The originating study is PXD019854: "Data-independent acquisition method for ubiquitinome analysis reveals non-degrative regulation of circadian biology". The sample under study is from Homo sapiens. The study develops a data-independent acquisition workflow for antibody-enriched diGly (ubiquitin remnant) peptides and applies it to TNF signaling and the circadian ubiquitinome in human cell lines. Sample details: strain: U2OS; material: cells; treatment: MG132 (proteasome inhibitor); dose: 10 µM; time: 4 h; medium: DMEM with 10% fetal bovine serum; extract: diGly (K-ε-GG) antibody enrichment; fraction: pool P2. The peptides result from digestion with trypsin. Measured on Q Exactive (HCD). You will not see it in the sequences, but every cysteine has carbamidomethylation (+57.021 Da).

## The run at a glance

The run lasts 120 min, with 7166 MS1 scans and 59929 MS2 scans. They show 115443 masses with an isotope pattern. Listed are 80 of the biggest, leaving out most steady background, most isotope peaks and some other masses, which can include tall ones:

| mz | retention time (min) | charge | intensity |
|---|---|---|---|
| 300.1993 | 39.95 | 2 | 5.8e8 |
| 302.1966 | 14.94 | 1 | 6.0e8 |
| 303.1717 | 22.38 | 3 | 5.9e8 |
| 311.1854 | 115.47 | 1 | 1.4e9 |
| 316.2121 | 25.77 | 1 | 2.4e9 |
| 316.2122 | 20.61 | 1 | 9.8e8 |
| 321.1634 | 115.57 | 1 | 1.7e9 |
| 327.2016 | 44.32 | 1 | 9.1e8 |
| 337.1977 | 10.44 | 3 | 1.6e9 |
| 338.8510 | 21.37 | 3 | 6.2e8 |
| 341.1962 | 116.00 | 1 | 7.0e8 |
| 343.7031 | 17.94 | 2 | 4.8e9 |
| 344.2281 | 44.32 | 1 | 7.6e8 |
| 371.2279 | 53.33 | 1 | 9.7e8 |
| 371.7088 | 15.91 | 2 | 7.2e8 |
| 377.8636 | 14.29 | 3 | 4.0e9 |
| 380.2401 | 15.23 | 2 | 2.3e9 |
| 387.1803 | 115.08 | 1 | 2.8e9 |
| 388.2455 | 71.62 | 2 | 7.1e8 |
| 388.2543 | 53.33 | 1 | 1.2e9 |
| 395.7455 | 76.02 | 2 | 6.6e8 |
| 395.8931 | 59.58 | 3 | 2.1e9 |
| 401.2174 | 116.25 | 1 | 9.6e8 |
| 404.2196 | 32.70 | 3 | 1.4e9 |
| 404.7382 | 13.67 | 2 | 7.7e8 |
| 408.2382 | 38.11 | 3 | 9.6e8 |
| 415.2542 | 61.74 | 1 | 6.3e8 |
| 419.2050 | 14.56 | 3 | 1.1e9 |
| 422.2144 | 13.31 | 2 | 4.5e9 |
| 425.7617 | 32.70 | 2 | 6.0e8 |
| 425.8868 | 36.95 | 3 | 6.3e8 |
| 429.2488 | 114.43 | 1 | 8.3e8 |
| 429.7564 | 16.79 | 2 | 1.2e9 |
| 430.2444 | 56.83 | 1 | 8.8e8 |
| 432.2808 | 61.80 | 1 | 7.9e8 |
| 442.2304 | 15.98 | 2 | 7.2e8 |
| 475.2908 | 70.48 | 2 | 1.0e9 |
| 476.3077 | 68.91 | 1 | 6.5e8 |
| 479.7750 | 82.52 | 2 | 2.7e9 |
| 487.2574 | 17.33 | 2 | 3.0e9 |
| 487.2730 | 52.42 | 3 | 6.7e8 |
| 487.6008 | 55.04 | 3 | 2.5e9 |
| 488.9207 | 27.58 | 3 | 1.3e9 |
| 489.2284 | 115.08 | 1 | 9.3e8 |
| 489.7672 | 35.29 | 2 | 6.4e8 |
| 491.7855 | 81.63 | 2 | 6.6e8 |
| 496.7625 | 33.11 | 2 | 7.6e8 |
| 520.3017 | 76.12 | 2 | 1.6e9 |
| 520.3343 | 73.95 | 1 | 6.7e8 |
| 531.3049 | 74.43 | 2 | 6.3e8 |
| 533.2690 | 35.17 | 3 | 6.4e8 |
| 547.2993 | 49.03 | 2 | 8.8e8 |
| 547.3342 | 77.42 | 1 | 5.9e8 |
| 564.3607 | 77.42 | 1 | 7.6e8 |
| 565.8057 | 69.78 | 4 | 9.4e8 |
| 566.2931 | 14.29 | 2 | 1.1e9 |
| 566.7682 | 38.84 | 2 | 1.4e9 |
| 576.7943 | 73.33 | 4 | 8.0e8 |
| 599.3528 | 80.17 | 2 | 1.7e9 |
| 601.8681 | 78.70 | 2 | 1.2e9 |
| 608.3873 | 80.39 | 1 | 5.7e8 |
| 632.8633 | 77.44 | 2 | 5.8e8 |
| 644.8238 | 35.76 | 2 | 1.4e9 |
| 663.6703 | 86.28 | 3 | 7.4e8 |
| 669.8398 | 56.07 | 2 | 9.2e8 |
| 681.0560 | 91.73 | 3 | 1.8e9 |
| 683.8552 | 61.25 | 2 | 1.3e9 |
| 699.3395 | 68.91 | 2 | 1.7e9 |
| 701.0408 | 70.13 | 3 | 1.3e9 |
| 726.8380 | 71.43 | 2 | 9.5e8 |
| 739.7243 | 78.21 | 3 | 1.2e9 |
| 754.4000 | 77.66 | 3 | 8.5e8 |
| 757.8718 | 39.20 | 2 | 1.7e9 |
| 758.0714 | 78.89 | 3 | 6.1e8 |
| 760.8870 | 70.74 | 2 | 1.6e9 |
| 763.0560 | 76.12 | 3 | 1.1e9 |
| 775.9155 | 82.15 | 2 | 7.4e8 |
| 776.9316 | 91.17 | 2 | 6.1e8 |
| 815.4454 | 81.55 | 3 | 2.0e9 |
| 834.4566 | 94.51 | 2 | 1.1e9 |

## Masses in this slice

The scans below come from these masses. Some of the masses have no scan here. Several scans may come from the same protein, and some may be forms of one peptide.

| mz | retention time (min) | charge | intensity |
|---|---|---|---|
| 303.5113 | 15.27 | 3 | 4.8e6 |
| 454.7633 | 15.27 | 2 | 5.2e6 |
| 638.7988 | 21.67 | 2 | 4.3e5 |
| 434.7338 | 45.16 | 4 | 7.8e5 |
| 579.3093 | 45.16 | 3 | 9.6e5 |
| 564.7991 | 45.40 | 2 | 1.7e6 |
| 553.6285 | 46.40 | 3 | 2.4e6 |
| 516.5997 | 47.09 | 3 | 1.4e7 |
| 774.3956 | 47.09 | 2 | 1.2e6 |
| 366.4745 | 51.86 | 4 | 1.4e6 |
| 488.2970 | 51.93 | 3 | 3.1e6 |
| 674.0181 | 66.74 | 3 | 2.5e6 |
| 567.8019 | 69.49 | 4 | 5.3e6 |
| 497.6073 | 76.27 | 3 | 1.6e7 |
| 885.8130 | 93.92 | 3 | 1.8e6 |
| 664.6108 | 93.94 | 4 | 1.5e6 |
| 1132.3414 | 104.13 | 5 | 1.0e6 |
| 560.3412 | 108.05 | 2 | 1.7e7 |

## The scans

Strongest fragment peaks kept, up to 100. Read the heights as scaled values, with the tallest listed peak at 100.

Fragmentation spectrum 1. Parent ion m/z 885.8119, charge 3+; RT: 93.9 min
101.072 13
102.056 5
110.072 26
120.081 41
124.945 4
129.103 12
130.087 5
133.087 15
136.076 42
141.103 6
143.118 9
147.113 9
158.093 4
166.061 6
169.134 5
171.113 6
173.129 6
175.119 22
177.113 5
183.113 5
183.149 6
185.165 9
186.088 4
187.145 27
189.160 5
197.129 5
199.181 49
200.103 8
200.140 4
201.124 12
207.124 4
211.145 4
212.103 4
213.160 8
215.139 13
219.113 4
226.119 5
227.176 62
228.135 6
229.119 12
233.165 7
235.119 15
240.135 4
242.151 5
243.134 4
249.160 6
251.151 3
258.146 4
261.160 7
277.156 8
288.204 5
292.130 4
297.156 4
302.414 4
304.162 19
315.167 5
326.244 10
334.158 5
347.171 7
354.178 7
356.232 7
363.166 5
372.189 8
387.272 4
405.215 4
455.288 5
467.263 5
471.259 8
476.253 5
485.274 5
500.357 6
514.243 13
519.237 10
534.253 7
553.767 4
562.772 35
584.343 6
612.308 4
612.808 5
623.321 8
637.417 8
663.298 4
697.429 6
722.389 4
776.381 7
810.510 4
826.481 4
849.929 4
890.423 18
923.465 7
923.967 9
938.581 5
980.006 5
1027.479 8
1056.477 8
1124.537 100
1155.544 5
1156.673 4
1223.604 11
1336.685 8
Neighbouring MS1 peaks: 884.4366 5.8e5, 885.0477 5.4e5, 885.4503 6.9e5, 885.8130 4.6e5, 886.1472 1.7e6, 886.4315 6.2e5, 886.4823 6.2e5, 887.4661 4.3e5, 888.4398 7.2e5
Rank 1: LLVEK[GG]IFAQYLVPHNLETEER (confident, 99%)
From: Sister chromatid cohesion protein PDS5 homolog A (PDS5A, Q29RF7)
Annotation:
175.119	y1
304.162	y2
534.253	y4
663.298	y5
776.381	y6
890.423	y7
1027.479	y8
514.243	y8++
1124.537	y9
562.772	y9++
1223.604	y10
612.308	y10++
1336.685	y11
849.929	y14++
923.465	y15++
980.006	y16++
227.176	b2
326.244	b3
455.288	b4
697.429	b5
810.510	b6
1156.673	b9
158.093	y1-NH3
553.767	y9-H2O++
199.181	a2
169.134	internal VP-CO
185.165	internal LV-CO
197.129	internal VP
200.103	internal AQ
200.140	internal NL-CO
201.124	internal VE-CO
207.124	internal PH-CO
213.160	internal LV
215.139	internal LE-CO
219.113	internal FA
228.135	internal NL
229.119	internal VE
233.165	internal IF-CO
235.119	internal PH
243.134	internal LE
249.160	internal YL-CO
261.160	internal IF
277.156	internal YL
292.130	internal QY
347.171	internal FAQ
354.178	internal EK[GG]-H2O
356.232	internal K[GG]I
363.166	internal AQY
372.189	internal EK[GG]
405.215	internal QYL
467.263	internal EK[GG]I-H2O
471.259	internal VEK[GG]
476.253	internal AQYL
485.274	internal EK[GG]I
584.343	internal LVEK[GG]
101.072	immonium Q
102.056	immonium E
110.072	immonium H
120.081	immonium F
136.076	immonium Y
612.808	y10++ 13C
923.967	y15++ 13C

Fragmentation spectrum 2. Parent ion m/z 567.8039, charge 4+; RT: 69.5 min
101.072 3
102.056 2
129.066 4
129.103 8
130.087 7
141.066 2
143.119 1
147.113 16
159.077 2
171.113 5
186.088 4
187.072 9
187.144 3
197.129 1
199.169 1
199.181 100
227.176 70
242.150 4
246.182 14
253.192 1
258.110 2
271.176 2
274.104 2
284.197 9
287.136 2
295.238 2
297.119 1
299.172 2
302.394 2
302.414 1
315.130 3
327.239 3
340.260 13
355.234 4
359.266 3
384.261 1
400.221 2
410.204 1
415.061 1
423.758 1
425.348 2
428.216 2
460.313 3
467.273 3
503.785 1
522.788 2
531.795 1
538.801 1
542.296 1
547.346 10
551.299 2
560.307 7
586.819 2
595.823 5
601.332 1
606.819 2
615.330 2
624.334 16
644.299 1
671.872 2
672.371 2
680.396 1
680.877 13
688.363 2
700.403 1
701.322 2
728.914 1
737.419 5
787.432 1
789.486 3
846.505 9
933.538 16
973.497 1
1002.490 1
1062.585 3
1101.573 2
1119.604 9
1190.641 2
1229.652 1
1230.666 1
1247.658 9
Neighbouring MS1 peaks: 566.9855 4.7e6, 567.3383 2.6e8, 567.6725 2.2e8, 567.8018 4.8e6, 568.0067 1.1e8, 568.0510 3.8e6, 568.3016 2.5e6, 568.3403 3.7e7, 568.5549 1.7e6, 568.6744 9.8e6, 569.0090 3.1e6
Rank 1: no reliable match

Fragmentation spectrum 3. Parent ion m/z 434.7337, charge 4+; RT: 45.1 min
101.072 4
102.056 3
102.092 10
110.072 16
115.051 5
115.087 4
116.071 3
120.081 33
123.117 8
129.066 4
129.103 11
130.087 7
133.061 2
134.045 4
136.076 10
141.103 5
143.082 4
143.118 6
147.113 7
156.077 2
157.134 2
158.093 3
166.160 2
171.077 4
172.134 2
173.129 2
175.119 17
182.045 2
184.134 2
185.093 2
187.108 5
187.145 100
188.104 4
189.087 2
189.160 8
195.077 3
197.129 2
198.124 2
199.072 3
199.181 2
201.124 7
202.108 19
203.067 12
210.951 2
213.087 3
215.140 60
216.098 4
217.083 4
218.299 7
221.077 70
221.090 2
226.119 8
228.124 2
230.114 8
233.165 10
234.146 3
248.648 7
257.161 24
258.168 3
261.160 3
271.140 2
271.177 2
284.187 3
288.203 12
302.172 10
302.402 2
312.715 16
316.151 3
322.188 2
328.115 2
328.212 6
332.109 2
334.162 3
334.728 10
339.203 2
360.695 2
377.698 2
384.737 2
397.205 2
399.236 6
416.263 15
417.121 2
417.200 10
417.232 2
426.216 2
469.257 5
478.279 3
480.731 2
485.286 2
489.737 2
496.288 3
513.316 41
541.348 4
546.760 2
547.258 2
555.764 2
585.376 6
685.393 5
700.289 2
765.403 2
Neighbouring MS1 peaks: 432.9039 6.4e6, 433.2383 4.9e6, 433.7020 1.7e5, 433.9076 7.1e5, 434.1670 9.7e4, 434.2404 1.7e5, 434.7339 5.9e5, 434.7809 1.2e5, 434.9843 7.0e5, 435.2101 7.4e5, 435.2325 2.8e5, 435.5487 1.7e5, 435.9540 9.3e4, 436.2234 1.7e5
Rank 1: NTGHK[GG]IETDLPQIR (confident, 99%)
From: Sister chromatid cohesion protein PDS5 homolog A (PDS5A, Q29RF7)
Annotation:
175.119	y1
288.203	y2
416.263	y3
513.316	y4
257.161	y4++
216.098	b2
765.403	b6
555.764	b9++
158.093	y1-NH3
271.177	y2-NH3
399.236	y3-NH3
496.288	y4-NH3
248.648	y4-NH3++
199.072	b2-NH3
489.737	b8-NH3++
546.760	b9-H2O++
188.104	a2
339.203	internal LPQ
101.072	immonium Q
102.056	immonium E
110.072	immonium H
547.258	b9-H2O++ 13C

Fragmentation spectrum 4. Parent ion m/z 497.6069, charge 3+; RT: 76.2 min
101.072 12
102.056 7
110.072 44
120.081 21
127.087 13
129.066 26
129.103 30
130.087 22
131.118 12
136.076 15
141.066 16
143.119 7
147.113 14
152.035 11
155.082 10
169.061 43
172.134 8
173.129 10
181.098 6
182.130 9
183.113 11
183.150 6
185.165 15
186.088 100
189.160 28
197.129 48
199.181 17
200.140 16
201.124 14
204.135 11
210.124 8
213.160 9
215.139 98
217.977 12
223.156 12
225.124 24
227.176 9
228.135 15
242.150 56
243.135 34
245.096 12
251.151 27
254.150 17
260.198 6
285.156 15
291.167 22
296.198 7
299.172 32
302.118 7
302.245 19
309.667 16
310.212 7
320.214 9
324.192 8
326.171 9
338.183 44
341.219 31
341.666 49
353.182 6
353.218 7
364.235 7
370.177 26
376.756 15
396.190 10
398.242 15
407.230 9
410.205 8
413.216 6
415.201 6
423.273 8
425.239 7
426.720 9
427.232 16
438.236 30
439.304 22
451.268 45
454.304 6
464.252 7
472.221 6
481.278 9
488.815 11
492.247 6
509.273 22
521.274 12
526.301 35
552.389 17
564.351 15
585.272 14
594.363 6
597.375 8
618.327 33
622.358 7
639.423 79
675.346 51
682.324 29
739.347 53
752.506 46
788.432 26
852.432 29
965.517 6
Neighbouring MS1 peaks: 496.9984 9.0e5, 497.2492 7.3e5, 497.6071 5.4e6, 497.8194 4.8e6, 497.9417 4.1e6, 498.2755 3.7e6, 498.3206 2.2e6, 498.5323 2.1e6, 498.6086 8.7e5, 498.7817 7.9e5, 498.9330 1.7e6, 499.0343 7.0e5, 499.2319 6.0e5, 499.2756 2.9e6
Rank 1: GQIQVILGPM[Oxidation]FSGK (confident, 99%)
From: Thymidine kinase, cytosolic (TK1, P04183)
Annotation:
147.113	y1
204.135	y2
291.167	y3
438.236	y4
585.272	y5
682.324	y6
341.666	y6++
739.347	y7
370.177	y7++
852.432	y8
426.720	y8++
965.517	y9
186.088	b2
299.172	b3
427.232	b4
526.301	b5
129.103	y1-H2O
130.087	y1-NH3
521.274	y5-CH4SO
618.327	y6-CH4SO
309.667	y6-CH4SO++
675.346	y7-CH4SO
788.432	y8-CH4SO
169.061	b2-NH3
410.205	b4-NH3
509.273	b5-NH3
622.358	b6-NH3
302.118	internal GPM[Oxidation]
341.219	internal IQV
415.201	internal LGPM[Oxidation]
454.304	internal IQVI
101.072	immonium Q
120.081	immonium F

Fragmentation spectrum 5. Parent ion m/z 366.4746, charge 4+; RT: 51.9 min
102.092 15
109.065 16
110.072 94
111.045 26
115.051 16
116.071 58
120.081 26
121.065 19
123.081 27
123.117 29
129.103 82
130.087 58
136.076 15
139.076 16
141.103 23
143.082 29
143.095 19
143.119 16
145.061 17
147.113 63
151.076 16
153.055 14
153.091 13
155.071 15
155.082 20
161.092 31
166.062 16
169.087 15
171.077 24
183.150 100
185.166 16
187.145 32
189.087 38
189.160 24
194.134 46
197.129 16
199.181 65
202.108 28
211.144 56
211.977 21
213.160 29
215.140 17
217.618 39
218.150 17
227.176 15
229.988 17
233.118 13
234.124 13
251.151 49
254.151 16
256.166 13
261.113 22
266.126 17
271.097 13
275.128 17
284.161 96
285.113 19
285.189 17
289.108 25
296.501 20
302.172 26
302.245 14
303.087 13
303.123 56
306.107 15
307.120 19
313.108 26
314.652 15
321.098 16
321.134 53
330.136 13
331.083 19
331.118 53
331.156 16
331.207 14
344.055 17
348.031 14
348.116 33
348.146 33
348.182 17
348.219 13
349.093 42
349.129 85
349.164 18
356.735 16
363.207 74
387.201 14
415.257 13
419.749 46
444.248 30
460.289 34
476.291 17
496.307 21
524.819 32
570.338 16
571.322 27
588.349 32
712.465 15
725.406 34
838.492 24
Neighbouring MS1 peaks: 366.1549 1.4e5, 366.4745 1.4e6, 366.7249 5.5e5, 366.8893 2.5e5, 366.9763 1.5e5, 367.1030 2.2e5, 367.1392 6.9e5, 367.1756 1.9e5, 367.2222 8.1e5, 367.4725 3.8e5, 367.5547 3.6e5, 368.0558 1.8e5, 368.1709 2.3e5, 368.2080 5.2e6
Rank 1: STLIPILHQK[GG]AK (confident, 99%)
From: Sister chromatid cohesion protein PDS5 homolog A (PDS5A, Q29RF7)
Annotation:
147.113	y1
218.150	y2
460.289	y3
588.349	y4
725.406	y5
363.207	y5++
838.492	y6
419.749	y6++
476.291	y7++
524.819	y8++
189.087	b2
302.172	b3
415.257	b4
129.103	y1-H2O
130.087	y1-NH3
570.338	y4-H2O
571.322	y4-NH3
171.077	b2-H2O
284.161	b3-H2O
161.092	a2
110.072	immonium H

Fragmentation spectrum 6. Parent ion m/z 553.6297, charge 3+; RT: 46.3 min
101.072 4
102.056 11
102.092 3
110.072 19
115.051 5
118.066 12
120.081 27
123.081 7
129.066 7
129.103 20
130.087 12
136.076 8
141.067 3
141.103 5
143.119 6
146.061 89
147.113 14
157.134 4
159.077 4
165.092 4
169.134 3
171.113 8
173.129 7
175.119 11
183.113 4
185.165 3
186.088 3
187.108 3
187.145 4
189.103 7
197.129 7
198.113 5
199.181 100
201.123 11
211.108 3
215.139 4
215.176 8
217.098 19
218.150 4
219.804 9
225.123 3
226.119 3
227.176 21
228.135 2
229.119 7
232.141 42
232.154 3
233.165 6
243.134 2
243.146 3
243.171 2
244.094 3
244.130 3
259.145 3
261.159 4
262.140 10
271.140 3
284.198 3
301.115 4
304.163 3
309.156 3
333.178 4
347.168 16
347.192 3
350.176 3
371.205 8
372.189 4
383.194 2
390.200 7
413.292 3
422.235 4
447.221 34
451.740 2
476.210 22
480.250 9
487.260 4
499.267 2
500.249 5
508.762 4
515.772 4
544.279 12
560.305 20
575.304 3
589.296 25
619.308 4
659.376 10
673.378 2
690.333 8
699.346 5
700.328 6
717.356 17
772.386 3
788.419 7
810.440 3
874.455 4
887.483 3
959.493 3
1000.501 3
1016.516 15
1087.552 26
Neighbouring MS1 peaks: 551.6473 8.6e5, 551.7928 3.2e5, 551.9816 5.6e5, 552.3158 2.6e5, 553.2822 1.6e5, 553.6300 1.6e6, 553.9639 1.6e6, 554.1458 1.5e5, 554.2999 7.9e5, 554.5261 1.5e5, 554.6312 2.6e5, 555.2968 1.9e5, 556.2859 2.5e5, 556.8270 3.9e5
Rank 1: LGTEK[GG]EVEVIGGADK (probable, 90%)
From: Thymidine kinase, cytosolic (TK1, P04183)
Annotation:
147.113	y1
262.140	y2
333.178	y3
390.200	y4
447.221	y5
560.305	y6
659.376	y7
788.419	y8
887.483	y9
171.113	b2
772.386	b6
1000.501	b8
129.103	y1-H2O
130.087	y1-NH3
244.130	y2-H2O
372.189	y4-H2O
383.194	b4-H2O
143.119	a2
102.056	immonium E

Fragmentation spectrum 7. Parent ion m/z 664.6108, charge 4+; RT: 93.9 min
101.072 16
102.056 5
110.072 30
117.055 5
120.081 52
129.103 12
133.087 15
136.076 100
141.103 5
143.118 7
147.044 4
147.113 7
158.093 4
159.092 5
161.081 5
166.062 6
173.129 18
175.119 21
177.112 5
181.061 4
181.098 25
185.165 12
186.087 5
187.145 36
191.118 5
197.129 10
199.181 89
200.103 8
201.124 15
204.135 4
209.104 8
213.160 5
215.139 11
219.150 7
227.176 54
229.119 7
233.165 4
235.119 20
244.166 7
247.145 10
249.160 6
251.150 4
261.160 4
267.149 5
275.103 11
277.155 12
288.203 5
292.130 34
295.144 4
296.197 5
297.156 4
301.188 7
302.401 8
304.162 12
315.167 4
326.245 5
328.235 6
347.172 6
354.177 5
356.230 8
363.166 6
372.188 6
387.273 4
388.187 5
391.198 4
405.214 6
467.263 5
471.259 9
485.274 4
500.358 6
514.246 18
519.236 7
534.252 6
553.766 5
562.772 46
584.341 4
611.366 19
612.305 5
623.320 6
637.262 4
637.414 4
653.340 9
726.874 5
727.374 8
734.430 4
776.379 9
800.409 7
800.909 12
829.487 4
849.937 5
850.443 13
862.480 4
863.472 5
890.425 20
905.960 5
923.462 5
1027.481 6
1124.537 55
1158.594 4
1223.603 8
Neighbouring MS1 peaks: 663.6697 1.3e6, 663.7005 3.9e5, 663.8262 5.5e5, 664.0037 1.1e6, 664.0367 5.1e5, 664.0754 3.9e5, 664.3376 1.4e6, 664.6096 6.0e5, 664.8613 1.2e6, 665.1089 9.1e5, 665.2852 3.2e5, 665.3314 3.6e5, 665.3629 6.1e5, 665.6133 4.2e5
Same neutral mass as scan 1, at another charge and at about the same time. Recurring here: that scan's y7, y8, y8++, y9, y9++, y10, y10++ and y15++.
Rank 1: LLVEK[GG]IFAQYLVPHNLETEER (confident, 99%)
From: Sister chromatid cohesion protein PDS5 homolog A (PDS5A, Q29RF7)
Annotation:
175.119	y1
304.162	y2
534.252	y4
776.379	y6
890.425	y7
1027.481	y8
514.246	y8++
1124.537	y9
562.772	y9++
1223.603	y10
612.305	y10++
923.462	y15++
227.176	b2
326.245	b3
158.093	y1-NH3
553.766	y9-H2O++
199.181	a2
185.165	internal LV-CO
197.129	internal VP
200.103	internal AQ
201.124	internal VE-CO
213.160	internal LV
229.119	internal VE
233.165	internal IF-CO
235.119	internal PH
249.160	internal YL-CO
261.160	internal IF
277.155	internal YL
292.130	internal QY
328.235	internal K[GG]I-CO
347.172	internal FAQ
354.177	internal EK[GG]-H2O
356.230	internal K[GG]I
363.166	internal AQY
372.188	internal EK[GG]
405.214	internal QYL
467.263	internal EK[GG]I-H2O
471.259	internal VEK[GG]
485.274	internal EK[GG]I
584.341	internal LVEK[GG]
101.072	immonium Q
102.056	immonium E
110.072	immonium H
120.081	immonium F
136.076	immonium Y

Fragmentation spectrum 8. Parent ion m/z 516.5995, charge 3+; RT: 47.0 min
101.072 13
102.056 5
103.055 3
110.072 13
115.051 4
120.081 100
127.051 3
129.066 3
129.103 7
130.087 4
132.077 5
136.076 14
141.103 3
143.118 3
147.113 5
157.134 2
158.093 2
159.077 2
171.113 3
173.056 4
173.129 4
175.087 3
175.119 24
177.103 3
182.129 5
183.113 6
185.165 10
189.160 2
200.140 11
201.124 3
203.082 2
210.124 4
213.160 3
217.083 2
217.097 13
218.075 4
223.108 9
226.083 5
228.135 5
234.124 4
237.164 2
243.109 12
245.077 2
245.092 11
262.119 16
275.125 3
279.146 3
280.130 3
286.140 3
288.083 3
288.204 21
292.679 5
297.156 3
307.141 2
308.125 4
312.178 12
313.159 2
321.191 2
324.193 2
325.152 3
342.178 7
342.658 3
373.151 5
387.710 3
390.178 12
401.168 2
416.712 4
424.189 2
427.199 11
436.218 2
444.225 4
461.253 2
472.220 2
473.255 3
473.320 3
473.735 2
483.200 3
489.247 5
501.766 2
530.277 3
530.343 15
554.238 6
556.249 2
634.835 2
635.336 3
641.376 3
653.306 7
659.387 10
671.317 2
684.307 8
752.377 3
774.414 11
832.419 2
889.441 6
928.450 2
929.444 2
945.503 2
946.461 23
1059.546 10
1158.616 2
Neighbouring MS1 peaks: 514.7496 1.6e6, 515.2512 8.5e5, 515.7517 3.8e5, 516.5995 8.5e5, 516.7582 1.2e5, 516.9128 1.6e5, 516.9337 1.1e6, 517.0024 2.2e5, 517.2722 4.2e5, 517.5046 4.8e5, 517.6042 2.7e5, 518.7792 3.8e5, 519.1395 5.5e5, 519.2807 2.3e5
Rank 1: FNQVLGDDEK[GG]LR (confident, 99%)
From: Sister chromatid cohesion protein PDS5 homolog A (PDS5A, Q29RF7)
Annotation:
175.119	y1
288.204	y2
530.343	y3
659.387	y4
774.414	y5
387.710	y5++
889.441	y6
946.461	y7
473.735	y7++
1059.546	y8
530.277	y8++
1158.616	y9
262.119	b2
390.178	b3
489.247	b4
158.093	y1-NH3
641.376	y4-H2O
321.191	y4-H2O++
436.218	y6-H2O++
928.450	y7-H2O
929.444	y7-NH3
634.835	y10-H2O++
245.092	b2-NH3
373.151	b3-NH3
472.220	b4-NH3
234.124	a2
461.253	a4
143.118	internal LG-CO
171.113	internal LG
173.056	internal GD
185.165	internal VL-CO
200.140	internal QV-CO
213.160	internal VL
217.083	internal DE-CO
228.135	internal QV
243.109	internal NQ
245.077	internal DE
286.140	internal LGD
288.083	internal GDD
342.178	internal NQV
401.168	internal LGDD
101.072	immonium Q
102.056	immonium E
120.081	immonium F
635.336	y10-H2O++ 13C

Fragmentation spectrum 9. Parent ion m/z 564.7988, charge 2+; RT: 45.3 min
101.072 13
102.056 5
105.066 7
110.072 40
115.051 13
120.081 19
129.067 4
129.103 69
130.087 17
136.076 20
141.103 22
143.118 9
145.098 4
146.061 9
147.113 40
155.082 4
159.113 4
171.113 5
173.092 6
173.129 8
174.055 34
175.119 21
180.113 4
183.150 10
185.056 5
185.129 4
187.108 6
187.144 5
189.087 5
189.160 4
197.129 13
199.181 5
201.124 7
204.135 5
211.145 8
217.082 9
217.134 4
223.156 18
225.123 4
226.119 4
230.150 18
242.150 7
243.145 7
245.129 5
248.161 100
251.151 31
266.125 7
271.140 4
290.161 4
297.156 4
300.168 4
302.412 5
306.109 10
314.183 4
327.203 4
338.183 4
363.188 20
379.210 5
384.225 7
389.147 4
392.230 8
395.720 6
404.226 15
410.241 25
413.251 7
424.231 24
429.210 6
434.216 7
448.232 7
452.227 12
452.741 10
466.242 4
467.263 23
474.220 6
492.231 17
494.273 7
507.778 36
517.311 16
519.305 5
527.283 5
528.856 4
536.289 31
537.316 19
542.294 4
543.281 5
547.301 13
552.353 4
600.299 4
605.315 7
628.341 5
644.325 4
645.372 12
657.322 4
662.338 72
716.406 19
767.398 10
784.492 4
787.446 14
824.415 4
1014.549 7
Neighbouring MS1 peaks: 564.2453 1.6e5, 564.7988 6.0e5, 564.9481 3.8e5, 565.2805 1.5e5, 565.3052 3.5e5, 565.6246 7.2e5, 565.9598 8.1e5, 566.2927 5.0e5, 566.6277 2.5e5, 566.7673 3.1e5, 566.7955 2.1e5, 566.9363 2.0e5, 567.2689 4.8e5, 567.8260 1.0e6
Rank 1: [Gln->pyro-Glu]-QLK[GG]GLEDTK (confident, 99%)
From: Sister chromatid cohesion protein PDS5 homolog A (PDS5A, Q29RF7) (or a close relative)
Annotation:
147.113	y1
248.161	y2
363.188	y3
492.231	y4
605.315	y5
662.338	y6
452.741	y7++
225.123	b2
467.263	b3
129.103	y1-H2O
130.087	y1-NH3
230.150	y2-H2O
474.220	y4-H2O
644.325	y6-H2O
197.129	a2
413.251	internal LK[GG]G
542.294	internal K[GG]GLE
101.072	immonium Q
102.056	immonium E

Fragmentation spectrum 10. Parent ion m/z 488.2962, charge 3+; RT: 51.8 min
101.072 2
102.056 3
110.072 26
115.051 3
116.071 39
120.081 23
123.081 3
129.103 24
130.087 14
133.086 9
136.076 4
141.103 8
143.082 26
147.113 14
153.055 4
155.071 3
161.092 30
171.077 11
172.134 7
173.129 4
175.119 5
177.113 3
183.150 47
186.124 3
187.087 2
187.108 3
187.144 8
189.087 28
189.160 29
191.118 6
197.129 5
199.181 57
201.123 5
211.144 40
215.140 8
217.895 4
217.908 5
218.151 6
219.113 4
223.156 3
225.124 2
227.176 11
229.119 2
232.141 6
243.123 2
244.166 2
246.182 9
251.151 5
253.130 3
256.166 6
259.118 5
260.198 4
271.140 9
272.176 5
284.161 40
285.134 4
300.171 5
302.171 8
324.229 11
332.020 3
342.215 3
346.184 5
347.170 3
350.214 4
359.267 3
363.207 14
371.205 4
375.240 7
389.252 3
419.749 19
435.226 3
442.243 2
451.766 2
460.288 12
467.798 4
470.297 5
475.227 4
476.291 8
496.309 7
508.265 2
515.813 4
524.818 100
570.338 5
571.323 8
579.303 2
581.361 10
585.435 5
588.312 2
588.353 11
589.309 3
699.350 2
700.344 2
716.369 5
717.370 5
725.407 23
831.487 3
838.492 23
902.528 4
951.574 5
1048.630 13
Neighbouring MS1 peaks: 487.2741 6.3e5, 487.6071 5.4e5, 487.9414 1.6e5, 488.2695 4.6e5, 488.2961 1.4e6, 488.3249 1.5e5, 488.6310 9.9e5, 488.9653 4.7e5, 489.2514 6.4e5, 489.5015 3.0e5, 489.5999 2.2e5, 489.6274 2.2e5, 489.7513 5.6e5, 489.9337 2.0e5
The same neutral mass as scan 5, at another charge and at about the same time. Shared peaks include scan 5's y3, y4, y5, y5++, y6, y6++, y7++ and y8++.
Rank 1: STLIPILHQK[GG]AK (confident, 99%)
From: Sister chromatid cohesion protein PDS5 homolog A (PDS5A, Q29RF7)
Annotation:
147.113	y1
218.151	y2
460.288	y3
588.353	y4
725.407	y5
363.207	y5++
838.492	y6
419.749	y6++
951.574	y7
476.291	y7++
1048.630	y8
524.818	y8++
581.361	y9++
189.087	b2
302.171	b3
129.103	y1-H2O
130.087	y1-NH3
201.123	y2-NH3
570.338	y4-H2O
571.323	y4-NH3
171.077	b2-H2O
284.161	b3-H2O
161.092	a2
183.150	internal IP-CO
187.144	internal TL-CO
197.129	internal TL-H2O
199.181	internal LI-CO
211.144	internal IP
215.140	internal TL
223.156	internal LH-CO
227.176	internal LI
251.151	internal LH
324.229	internal LIP
371.205	internal QK[GG]
442.243	internal QK[GG]A
508.265	internal HQK[GG]
579.303	internal HQK[GG]A
831.487	internal PILHQK[GG]
101.072	immonium Q
110.072	immonium H

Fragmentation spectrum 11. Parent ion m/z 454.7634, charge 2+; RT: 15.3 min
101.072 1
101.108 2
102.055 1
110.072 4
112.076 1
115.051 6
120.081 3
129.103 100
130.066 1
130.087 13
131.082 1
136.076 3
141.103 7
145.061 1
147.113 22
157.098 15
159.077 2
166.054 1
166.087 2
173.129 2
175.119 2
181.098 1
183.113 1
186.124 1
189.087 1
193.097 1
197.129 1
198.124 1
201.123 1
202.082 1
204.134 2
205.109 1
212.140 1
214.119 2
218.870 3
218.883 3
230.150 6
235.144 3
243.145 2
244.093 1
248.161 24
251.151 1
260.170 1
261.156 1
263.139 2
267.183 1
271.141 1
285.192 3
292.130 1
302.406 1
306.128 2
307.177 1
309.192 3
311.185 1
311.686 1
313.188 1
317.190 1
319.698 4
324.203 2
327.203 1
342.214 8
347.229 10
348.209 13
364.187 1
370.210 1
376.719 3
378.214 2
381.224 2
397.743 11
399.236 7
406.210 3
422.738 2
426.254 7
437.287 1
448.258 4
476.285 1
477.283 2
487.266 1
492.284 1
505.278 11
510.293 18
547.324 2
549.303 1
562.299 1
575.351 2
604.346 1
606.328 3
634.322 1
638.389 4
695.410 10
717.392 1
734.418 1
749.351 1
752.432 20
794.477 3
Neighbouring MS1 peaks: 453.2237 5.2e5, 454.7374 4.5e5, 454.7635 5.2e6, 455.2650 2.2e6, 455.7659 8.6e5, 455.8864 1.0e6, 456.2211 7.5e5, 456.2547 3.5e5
Rank 1: GVK[GG]YVTK (confident, 99%)
From: AP-3 complex subunit mu-1 (AP3M1, Q9Y2T2)
Annotation:
147.113	y1
248.161	y2
347.229	y3
510.293	y4
752.432	y5
376.719	y5++
426.254	y6++
157.098	b2
399.236	b3
562.299	b4
130.087	y1-NH3
230.150	y2-H2O
492.284	y4-H2O
734.418	y5-H2O
381.224	b3-H2O
129.103	a2
173.129	internal VT-CO
183.113	internal VT-H2O
201.123	internal VT
235.144	internal YV-CO
263.139	internal YV
342.214	internal VK[GG]
364.187	internal YVT
378.214	internal K[GG]Y-CO
406.210	internal K[GG]Y
505.278	internal VK[GG]Y
604.346	internal VK[GG]YV
606.328	internal K[GG]YVT
101.108	immonium K
136.076	immonium Y

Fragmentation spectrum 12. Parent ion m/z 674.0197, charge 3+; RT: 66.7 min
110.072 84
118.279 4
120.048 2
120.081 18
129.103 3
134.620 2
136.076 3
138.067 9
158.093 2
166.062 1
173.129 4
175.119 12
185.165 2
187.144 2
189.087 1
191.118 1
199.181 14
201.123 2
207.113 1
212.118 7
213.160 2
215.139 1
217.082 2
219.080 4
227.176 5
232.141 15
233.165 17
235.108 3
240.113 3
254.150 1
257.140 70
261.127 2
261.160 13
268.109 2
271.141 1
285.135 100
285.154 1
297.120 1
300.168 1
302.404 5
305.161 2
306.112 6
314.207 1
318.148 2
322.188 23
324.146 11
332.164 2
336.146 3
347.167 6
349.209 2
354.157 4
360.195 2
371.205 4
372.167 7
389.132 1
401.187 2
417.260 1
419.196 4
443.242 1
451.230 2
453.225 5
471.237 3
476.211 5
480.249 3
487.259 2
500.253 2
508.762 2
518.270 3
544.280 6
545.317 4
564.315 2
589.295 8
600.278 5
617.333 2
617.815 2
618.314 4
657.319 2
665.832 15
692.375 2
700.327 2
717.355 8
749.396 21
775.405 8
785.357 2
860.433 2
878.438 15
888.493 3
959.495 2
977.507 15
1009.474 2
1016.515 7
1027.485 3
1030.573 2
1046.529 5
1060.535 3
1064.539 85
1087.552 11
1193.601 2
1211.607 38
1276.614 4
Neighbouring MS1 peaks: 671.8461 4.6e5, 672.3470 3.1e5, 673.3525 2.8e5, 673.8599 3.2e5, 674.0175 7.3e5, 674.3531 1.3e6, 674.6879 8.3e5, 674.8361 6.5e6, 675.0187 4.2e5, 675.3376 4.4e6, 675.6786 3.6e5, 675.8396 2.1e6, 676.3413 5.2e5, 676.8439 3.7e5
Rank 1: LLSAM[Oxidation]LVSEGDLTEQK[GG]R (probable, 90%)
From: Sister chromatid cohesion protein PDS5 homolog A (PDS5A, Q29RF7)
Annotation:
175.119	y1
417.260	y2
545.317	y3
775.405	y5
888.493	y6
1060.535	y8
1276.614	y10
227.176	b2
314.207	b3
158.093	y1-NH3
199.181	a2
Apparently also in the isolation window: HFSVEGQLEFR/2 at m/z 674.84, with b2 285.135, y2 322.188, b3 372.167, y3 451.230, b4 471.237, y4 564.315, b5 600.278, y5 692.375, y6 749.396, b7 785.357, y7 878.438, y8 977.507, b9 1027.485, y9 1064.539, y10 1211.607

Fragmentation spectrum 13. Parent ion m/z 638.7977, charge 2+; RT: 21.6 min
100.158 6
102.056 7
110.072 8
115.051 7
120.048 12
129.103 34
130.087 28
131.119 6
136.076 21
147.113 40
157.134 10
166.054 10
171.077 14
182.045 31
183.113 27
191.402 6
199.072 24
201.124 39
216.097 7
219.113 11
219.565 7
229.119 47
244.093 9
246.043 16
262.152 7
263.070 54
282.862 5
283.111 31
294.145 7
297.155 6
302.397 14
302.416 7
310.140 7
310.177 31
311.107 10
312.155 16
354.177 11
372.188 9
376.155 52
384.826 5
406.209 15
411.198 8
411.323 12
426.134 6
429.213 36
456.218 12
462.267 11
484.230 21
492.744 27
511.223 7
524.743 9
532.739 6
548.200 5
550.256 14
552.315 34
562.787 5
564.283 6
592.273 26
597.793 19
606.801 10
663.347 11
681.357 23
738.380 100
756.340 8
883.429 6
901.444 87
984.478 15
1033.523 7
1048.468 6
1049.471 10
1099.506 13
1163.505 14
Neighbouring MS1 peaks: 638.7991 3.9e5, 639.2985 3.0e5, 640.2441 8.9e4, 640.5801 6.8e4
Rank 1: LDM[Oxidation]YGEK[GG]YK (confident, 99%)
From: AP-3 complex subunit mu-1 (AP3M1, Q9Y2T2) (or a close relative)
Annotation:
147.113	y1
310.177	y2
552.315	y3
681.357	y4
738.380	y5
901.444	y6
524.743	y7++
1163.505	y8
229.119	b2
376.155	b3
129.103	y1-H2O
130.087	y1-NH3
663.347	y4-H2O
883.429	y6-H2O
984.478	y7-CH4SO
492.744	y7-CH4SO++
1099.506	y8-CH4SO
312.155	b3-CH4SO
201.124	a2
606.801	precursor-CH4SO++
263.070	internal DM[Oxidation]
283.111	internal M[Oxidation]Y-CO
311.107	internal M[Oxidation]Y
354.177	internal EK[GG]-H2O
372.188	internal EK[GG]
406.209	internal K[GG]Y
411.198	internal GEK[GG]-H2O
426.134	internal DM[Oxidation]Y
429.213	internal GEK[GG]
592.273	internal YGEK[GG]
102.056	immonium E
136.076	immonium Y

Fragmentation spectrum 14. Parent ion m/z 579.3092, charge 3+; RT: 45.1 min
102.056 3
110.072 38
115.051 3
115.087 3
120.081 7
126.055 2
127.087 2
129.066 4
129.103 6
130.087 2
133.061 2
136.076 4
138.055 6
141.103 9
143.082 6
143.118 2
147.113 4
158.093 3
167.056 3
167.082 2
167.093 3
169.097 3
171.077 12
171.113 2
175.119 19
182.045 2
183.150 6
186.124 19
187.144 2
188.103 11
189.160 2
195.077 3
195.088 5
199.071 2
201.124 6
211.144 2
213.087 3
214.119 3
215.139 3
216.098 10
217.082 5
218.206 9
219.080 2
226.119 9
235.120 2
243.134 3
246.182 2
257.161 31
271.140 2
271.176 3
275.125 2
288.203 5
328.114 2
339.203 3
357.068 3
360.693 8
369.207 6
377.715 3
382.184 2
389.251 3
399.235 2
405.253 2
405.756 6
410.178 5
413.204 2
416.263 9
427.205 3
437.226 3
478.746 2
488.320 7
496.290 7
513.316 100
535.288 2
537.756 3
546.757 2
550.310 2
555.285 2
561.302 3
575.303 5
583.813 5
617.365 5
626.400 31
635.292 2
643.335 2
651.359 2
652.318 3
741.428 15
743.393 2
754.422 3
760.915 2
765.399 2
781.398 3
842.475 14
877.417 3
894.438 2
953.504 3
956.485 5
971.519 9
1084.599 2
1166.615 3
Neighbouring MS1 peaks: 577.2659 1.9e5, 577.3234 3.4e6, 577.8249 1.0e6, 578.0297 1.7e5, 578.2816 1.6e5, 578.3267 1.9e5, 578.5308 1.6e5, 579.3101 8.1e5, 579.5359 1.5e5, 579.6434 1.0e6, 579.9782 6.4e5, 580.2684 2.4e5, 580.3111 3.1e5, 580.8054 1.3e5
The same neutral mass as scan 3, at another charge and at about the same time. Recurring here: scan 3's b2, b6, y1, y2, y3, y4 and y4++.
Rank 1: NTGHK[GG]IETDLPQIR (confident, 99%)
From: Sister chromatid cohesion protein PDS5 homolog A (PDS5A, Q29RF7)
Annotation:
175.119	y1
288.203	y2
416.263	y3
513.316	y4
257.161	y4++
626.400	y5
741.428	y6
842.475	y7
971.519	y8
1084.599	y9
760.915	y12++
216.098	b2
410.178	b4
652.318	b5
765.399	b6
894.438	b7
781.398	b13++
158.093	y1-NH3
271.176	y2-NH3
399.235	y3-NH3
496.290	y4-NH3
953.504	y8-H2O
199.071	b2-NH3
635.292	b5-NH3
877.417	b7-NH3
546.757	b9-H2O++
188.103	a2
382.184	a4
167.093	internal GH-CO
183.150	internal LP-CO
195.088	internal GH
211.144	internal LP
215.139	internal IE-CO
217.082	internal TD
226.119	internal PQ
243.134	internal IE
339.203	internal LPQ
437.226	internal GHK[GG]
550.310	internal GHK[GG]I
102.056	immonium E
110.072	immonium H

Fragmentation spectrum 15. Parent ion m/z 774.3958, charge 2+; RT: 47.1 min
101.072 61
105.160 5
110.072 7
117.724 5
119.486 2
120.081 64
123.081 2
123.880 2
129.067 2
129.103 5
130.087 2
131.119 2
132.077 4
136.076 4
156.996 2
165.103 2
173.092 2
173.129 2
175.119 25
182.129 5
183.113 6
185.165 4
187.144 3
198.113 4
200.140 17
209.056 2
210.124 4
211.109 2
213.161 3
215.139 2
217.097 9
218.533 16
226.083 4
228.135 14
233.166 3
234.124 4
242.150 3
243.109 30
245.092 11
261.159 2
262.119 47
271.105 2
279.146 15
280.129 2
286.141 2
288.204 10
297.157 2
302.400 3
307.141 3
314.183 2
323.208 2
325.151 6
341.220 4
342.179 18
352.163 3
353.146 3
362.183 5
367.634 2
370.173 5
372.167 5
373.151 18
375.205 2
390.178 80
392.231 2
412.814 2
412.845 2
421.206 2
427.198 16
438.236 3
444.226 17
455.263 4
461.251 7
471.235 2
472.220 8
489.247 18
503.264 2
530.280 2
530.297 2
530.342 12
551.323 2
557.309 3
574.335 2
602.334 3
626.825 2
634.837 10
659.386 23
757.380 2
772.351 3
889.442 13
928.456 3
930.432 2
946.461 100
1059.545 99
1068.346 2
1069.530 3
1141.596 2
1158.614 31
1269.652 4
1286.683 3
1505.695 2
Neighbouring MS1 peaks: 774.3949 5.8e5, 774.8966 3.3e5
Same neutral mass as scan 8, in a different charge state and at about the same time. Shared peaks include that scan's y2, y3, y4, y6, y7, y8, y8++ and y9.
Rank 1: FNQVLGDDEK[GG]LR (confident, 99%)
From: Sister chromatid cohesion protein PDS5 homolog A (PDS5A, Q29RF7)
Annotation:
175.119	y1
288.204	y2
530.342	y3
659.386	y4
889.442	y6
946.461	y7
1059.545	y8
530.280	y8++
1158.614	y9
1286.683	y10
262.119	b2
390.178	b3
489.247	b4
602.334	b5
757.380	y5-NH3
928.456	y7-H2O
1141.596	y9-NH3
1269.652	y10-NH3
634.837	y10-H2O++
245.092	b2-NH3
372.167	b3-H2O
373.151	b3-NH3
471.235	b4-H2O
472.220	b4-NH3
234.124	a2
362.183	a3
461.251	a4
574.335	a5
185.165	internal VL-CO
200.140	internal QV-CO
213.161	internal VL
228.135	internal QV
243.109	internal NQ
286.141	internal LGD
341.220	internal QVL
342.179	internal NQV
455.263	internal NQVL
101.072	immonium Q
120.081	immonium F

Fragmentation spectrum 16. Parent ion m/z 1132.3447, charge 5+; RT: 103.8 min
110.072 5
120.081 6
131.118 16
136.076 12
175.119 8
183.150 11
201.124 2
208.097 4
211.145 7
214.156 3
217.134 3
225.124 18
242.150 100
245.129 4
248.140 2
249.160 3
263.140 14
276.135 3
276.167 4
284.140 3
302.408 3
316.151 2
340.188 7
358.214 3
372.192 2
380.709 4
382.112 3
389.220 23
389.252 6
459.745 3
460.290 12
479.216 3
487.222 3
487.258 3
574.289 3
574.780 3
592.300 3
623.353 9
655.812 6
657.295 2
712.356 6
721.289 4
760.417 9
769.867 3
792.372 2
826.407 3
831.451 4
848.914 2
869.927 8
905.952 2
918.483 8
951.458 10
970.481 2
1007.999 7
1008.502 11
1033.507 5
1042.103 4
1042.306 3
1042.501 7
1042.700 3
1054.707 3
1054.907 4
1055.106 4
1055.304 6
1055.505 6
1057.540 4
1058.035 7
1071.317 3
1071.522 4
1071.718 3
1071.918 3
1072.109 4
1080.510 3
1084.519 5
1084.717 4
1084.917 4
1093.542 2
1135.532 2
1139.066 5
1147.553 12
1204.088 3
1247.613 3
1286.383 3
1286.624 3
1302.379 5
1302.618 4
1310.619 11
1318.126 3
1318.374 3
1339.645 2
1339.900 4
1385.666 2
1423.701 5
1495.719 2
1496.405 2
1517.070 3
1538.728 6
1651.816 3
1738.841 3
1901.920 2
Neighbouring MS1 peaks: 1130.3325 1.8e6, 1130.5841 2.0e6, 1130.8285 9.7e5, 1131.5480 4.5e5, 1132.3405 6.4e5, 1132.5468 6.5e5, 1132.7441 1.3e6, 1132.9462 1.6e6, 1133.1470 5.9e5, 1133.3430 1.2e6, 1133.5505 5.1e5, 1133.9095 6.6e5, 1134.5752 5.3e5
Rank 1: none found

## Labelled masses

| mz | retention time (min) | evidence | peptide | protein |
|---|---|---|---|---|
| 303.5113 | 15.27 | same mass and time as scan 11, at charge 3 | GVK[GG]YVTK | AP3M1 |
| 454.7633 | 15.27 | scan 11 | GVK[GG]YVTK | AP3M1 |
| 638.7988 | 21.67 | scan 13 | LDM[Oxidation]YGEK[GG]YK | AP3M1 (or a close relative) |
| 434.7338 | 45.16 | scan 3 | NTGHK[GG]IETDLPQIR | PDS5A |
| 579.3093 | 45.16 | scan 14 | NTGHK[GG]IETDLPQIR | PDS5A |
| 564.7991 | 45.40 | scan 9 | [Gln->pyro-Glu]-QLK[GG]GLEDTK | PDS5A (or a close relative) |
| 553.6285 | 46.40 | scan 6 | LGTEK[GG]EVEVIGGADK | TK1 |
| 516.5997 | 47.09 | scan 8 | FNQVLGDDEK[GG]LR | PDS5A |
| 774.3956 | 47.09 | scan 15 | FNQVLGDDEK[GG]LR | PDS5A |
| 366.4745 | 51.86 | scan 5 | STLIPILHQK[GG]AK | PDS5A |
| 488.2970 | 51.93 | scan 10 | STLIPILHQK[GG]AK | PDS5A |
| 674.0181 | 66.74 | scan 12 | LLSAM[Oxidation]LVSEGDLTEQK[GG]R | PDS5A |
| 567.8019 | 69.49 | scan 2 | not assigned | - |
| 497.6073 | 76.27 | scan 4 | GQIQVILGPM[Oxidation]FSGK | TK1 |
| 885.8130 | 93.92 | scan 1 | LLVEK[GG]IFAQYLVPHNLETEER | PDS5A |
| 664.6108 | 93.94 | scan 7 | LLVEK[GG]IFAQYLVPHNLETEER | PDS5A |
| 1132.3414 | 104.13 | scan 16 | not assigned | - |
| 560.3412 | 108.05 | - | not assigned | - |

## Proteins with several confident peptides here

- Scans 1, 3, 5, 7, 8, 9, 10, 12, 14 and 15: 6 peptides of Sister chromatid cohesion protein PDS5 homolog A (PDS5A, Q29RF7). These scans cover residues 123-131, 463-483, 559-570, 704-729 and 863-879 of its 1337 residues. 1 of the peptides could also come from a close relative.
- Scans 4 and 6: 2 peptides of Thymidine kinase, cytosolic (TK1, P04183). These scans cover residues 19-32 and 166-180 of its 234 residues.
- Scans 11 and 13: 2 peptides of AP-3 complex subunit mu-1 (AP3M1, Q9Y2T2). These scans cover residues 392-400 and 404-410 of its 418 residues. 1 of the peptides could also come from a close relative.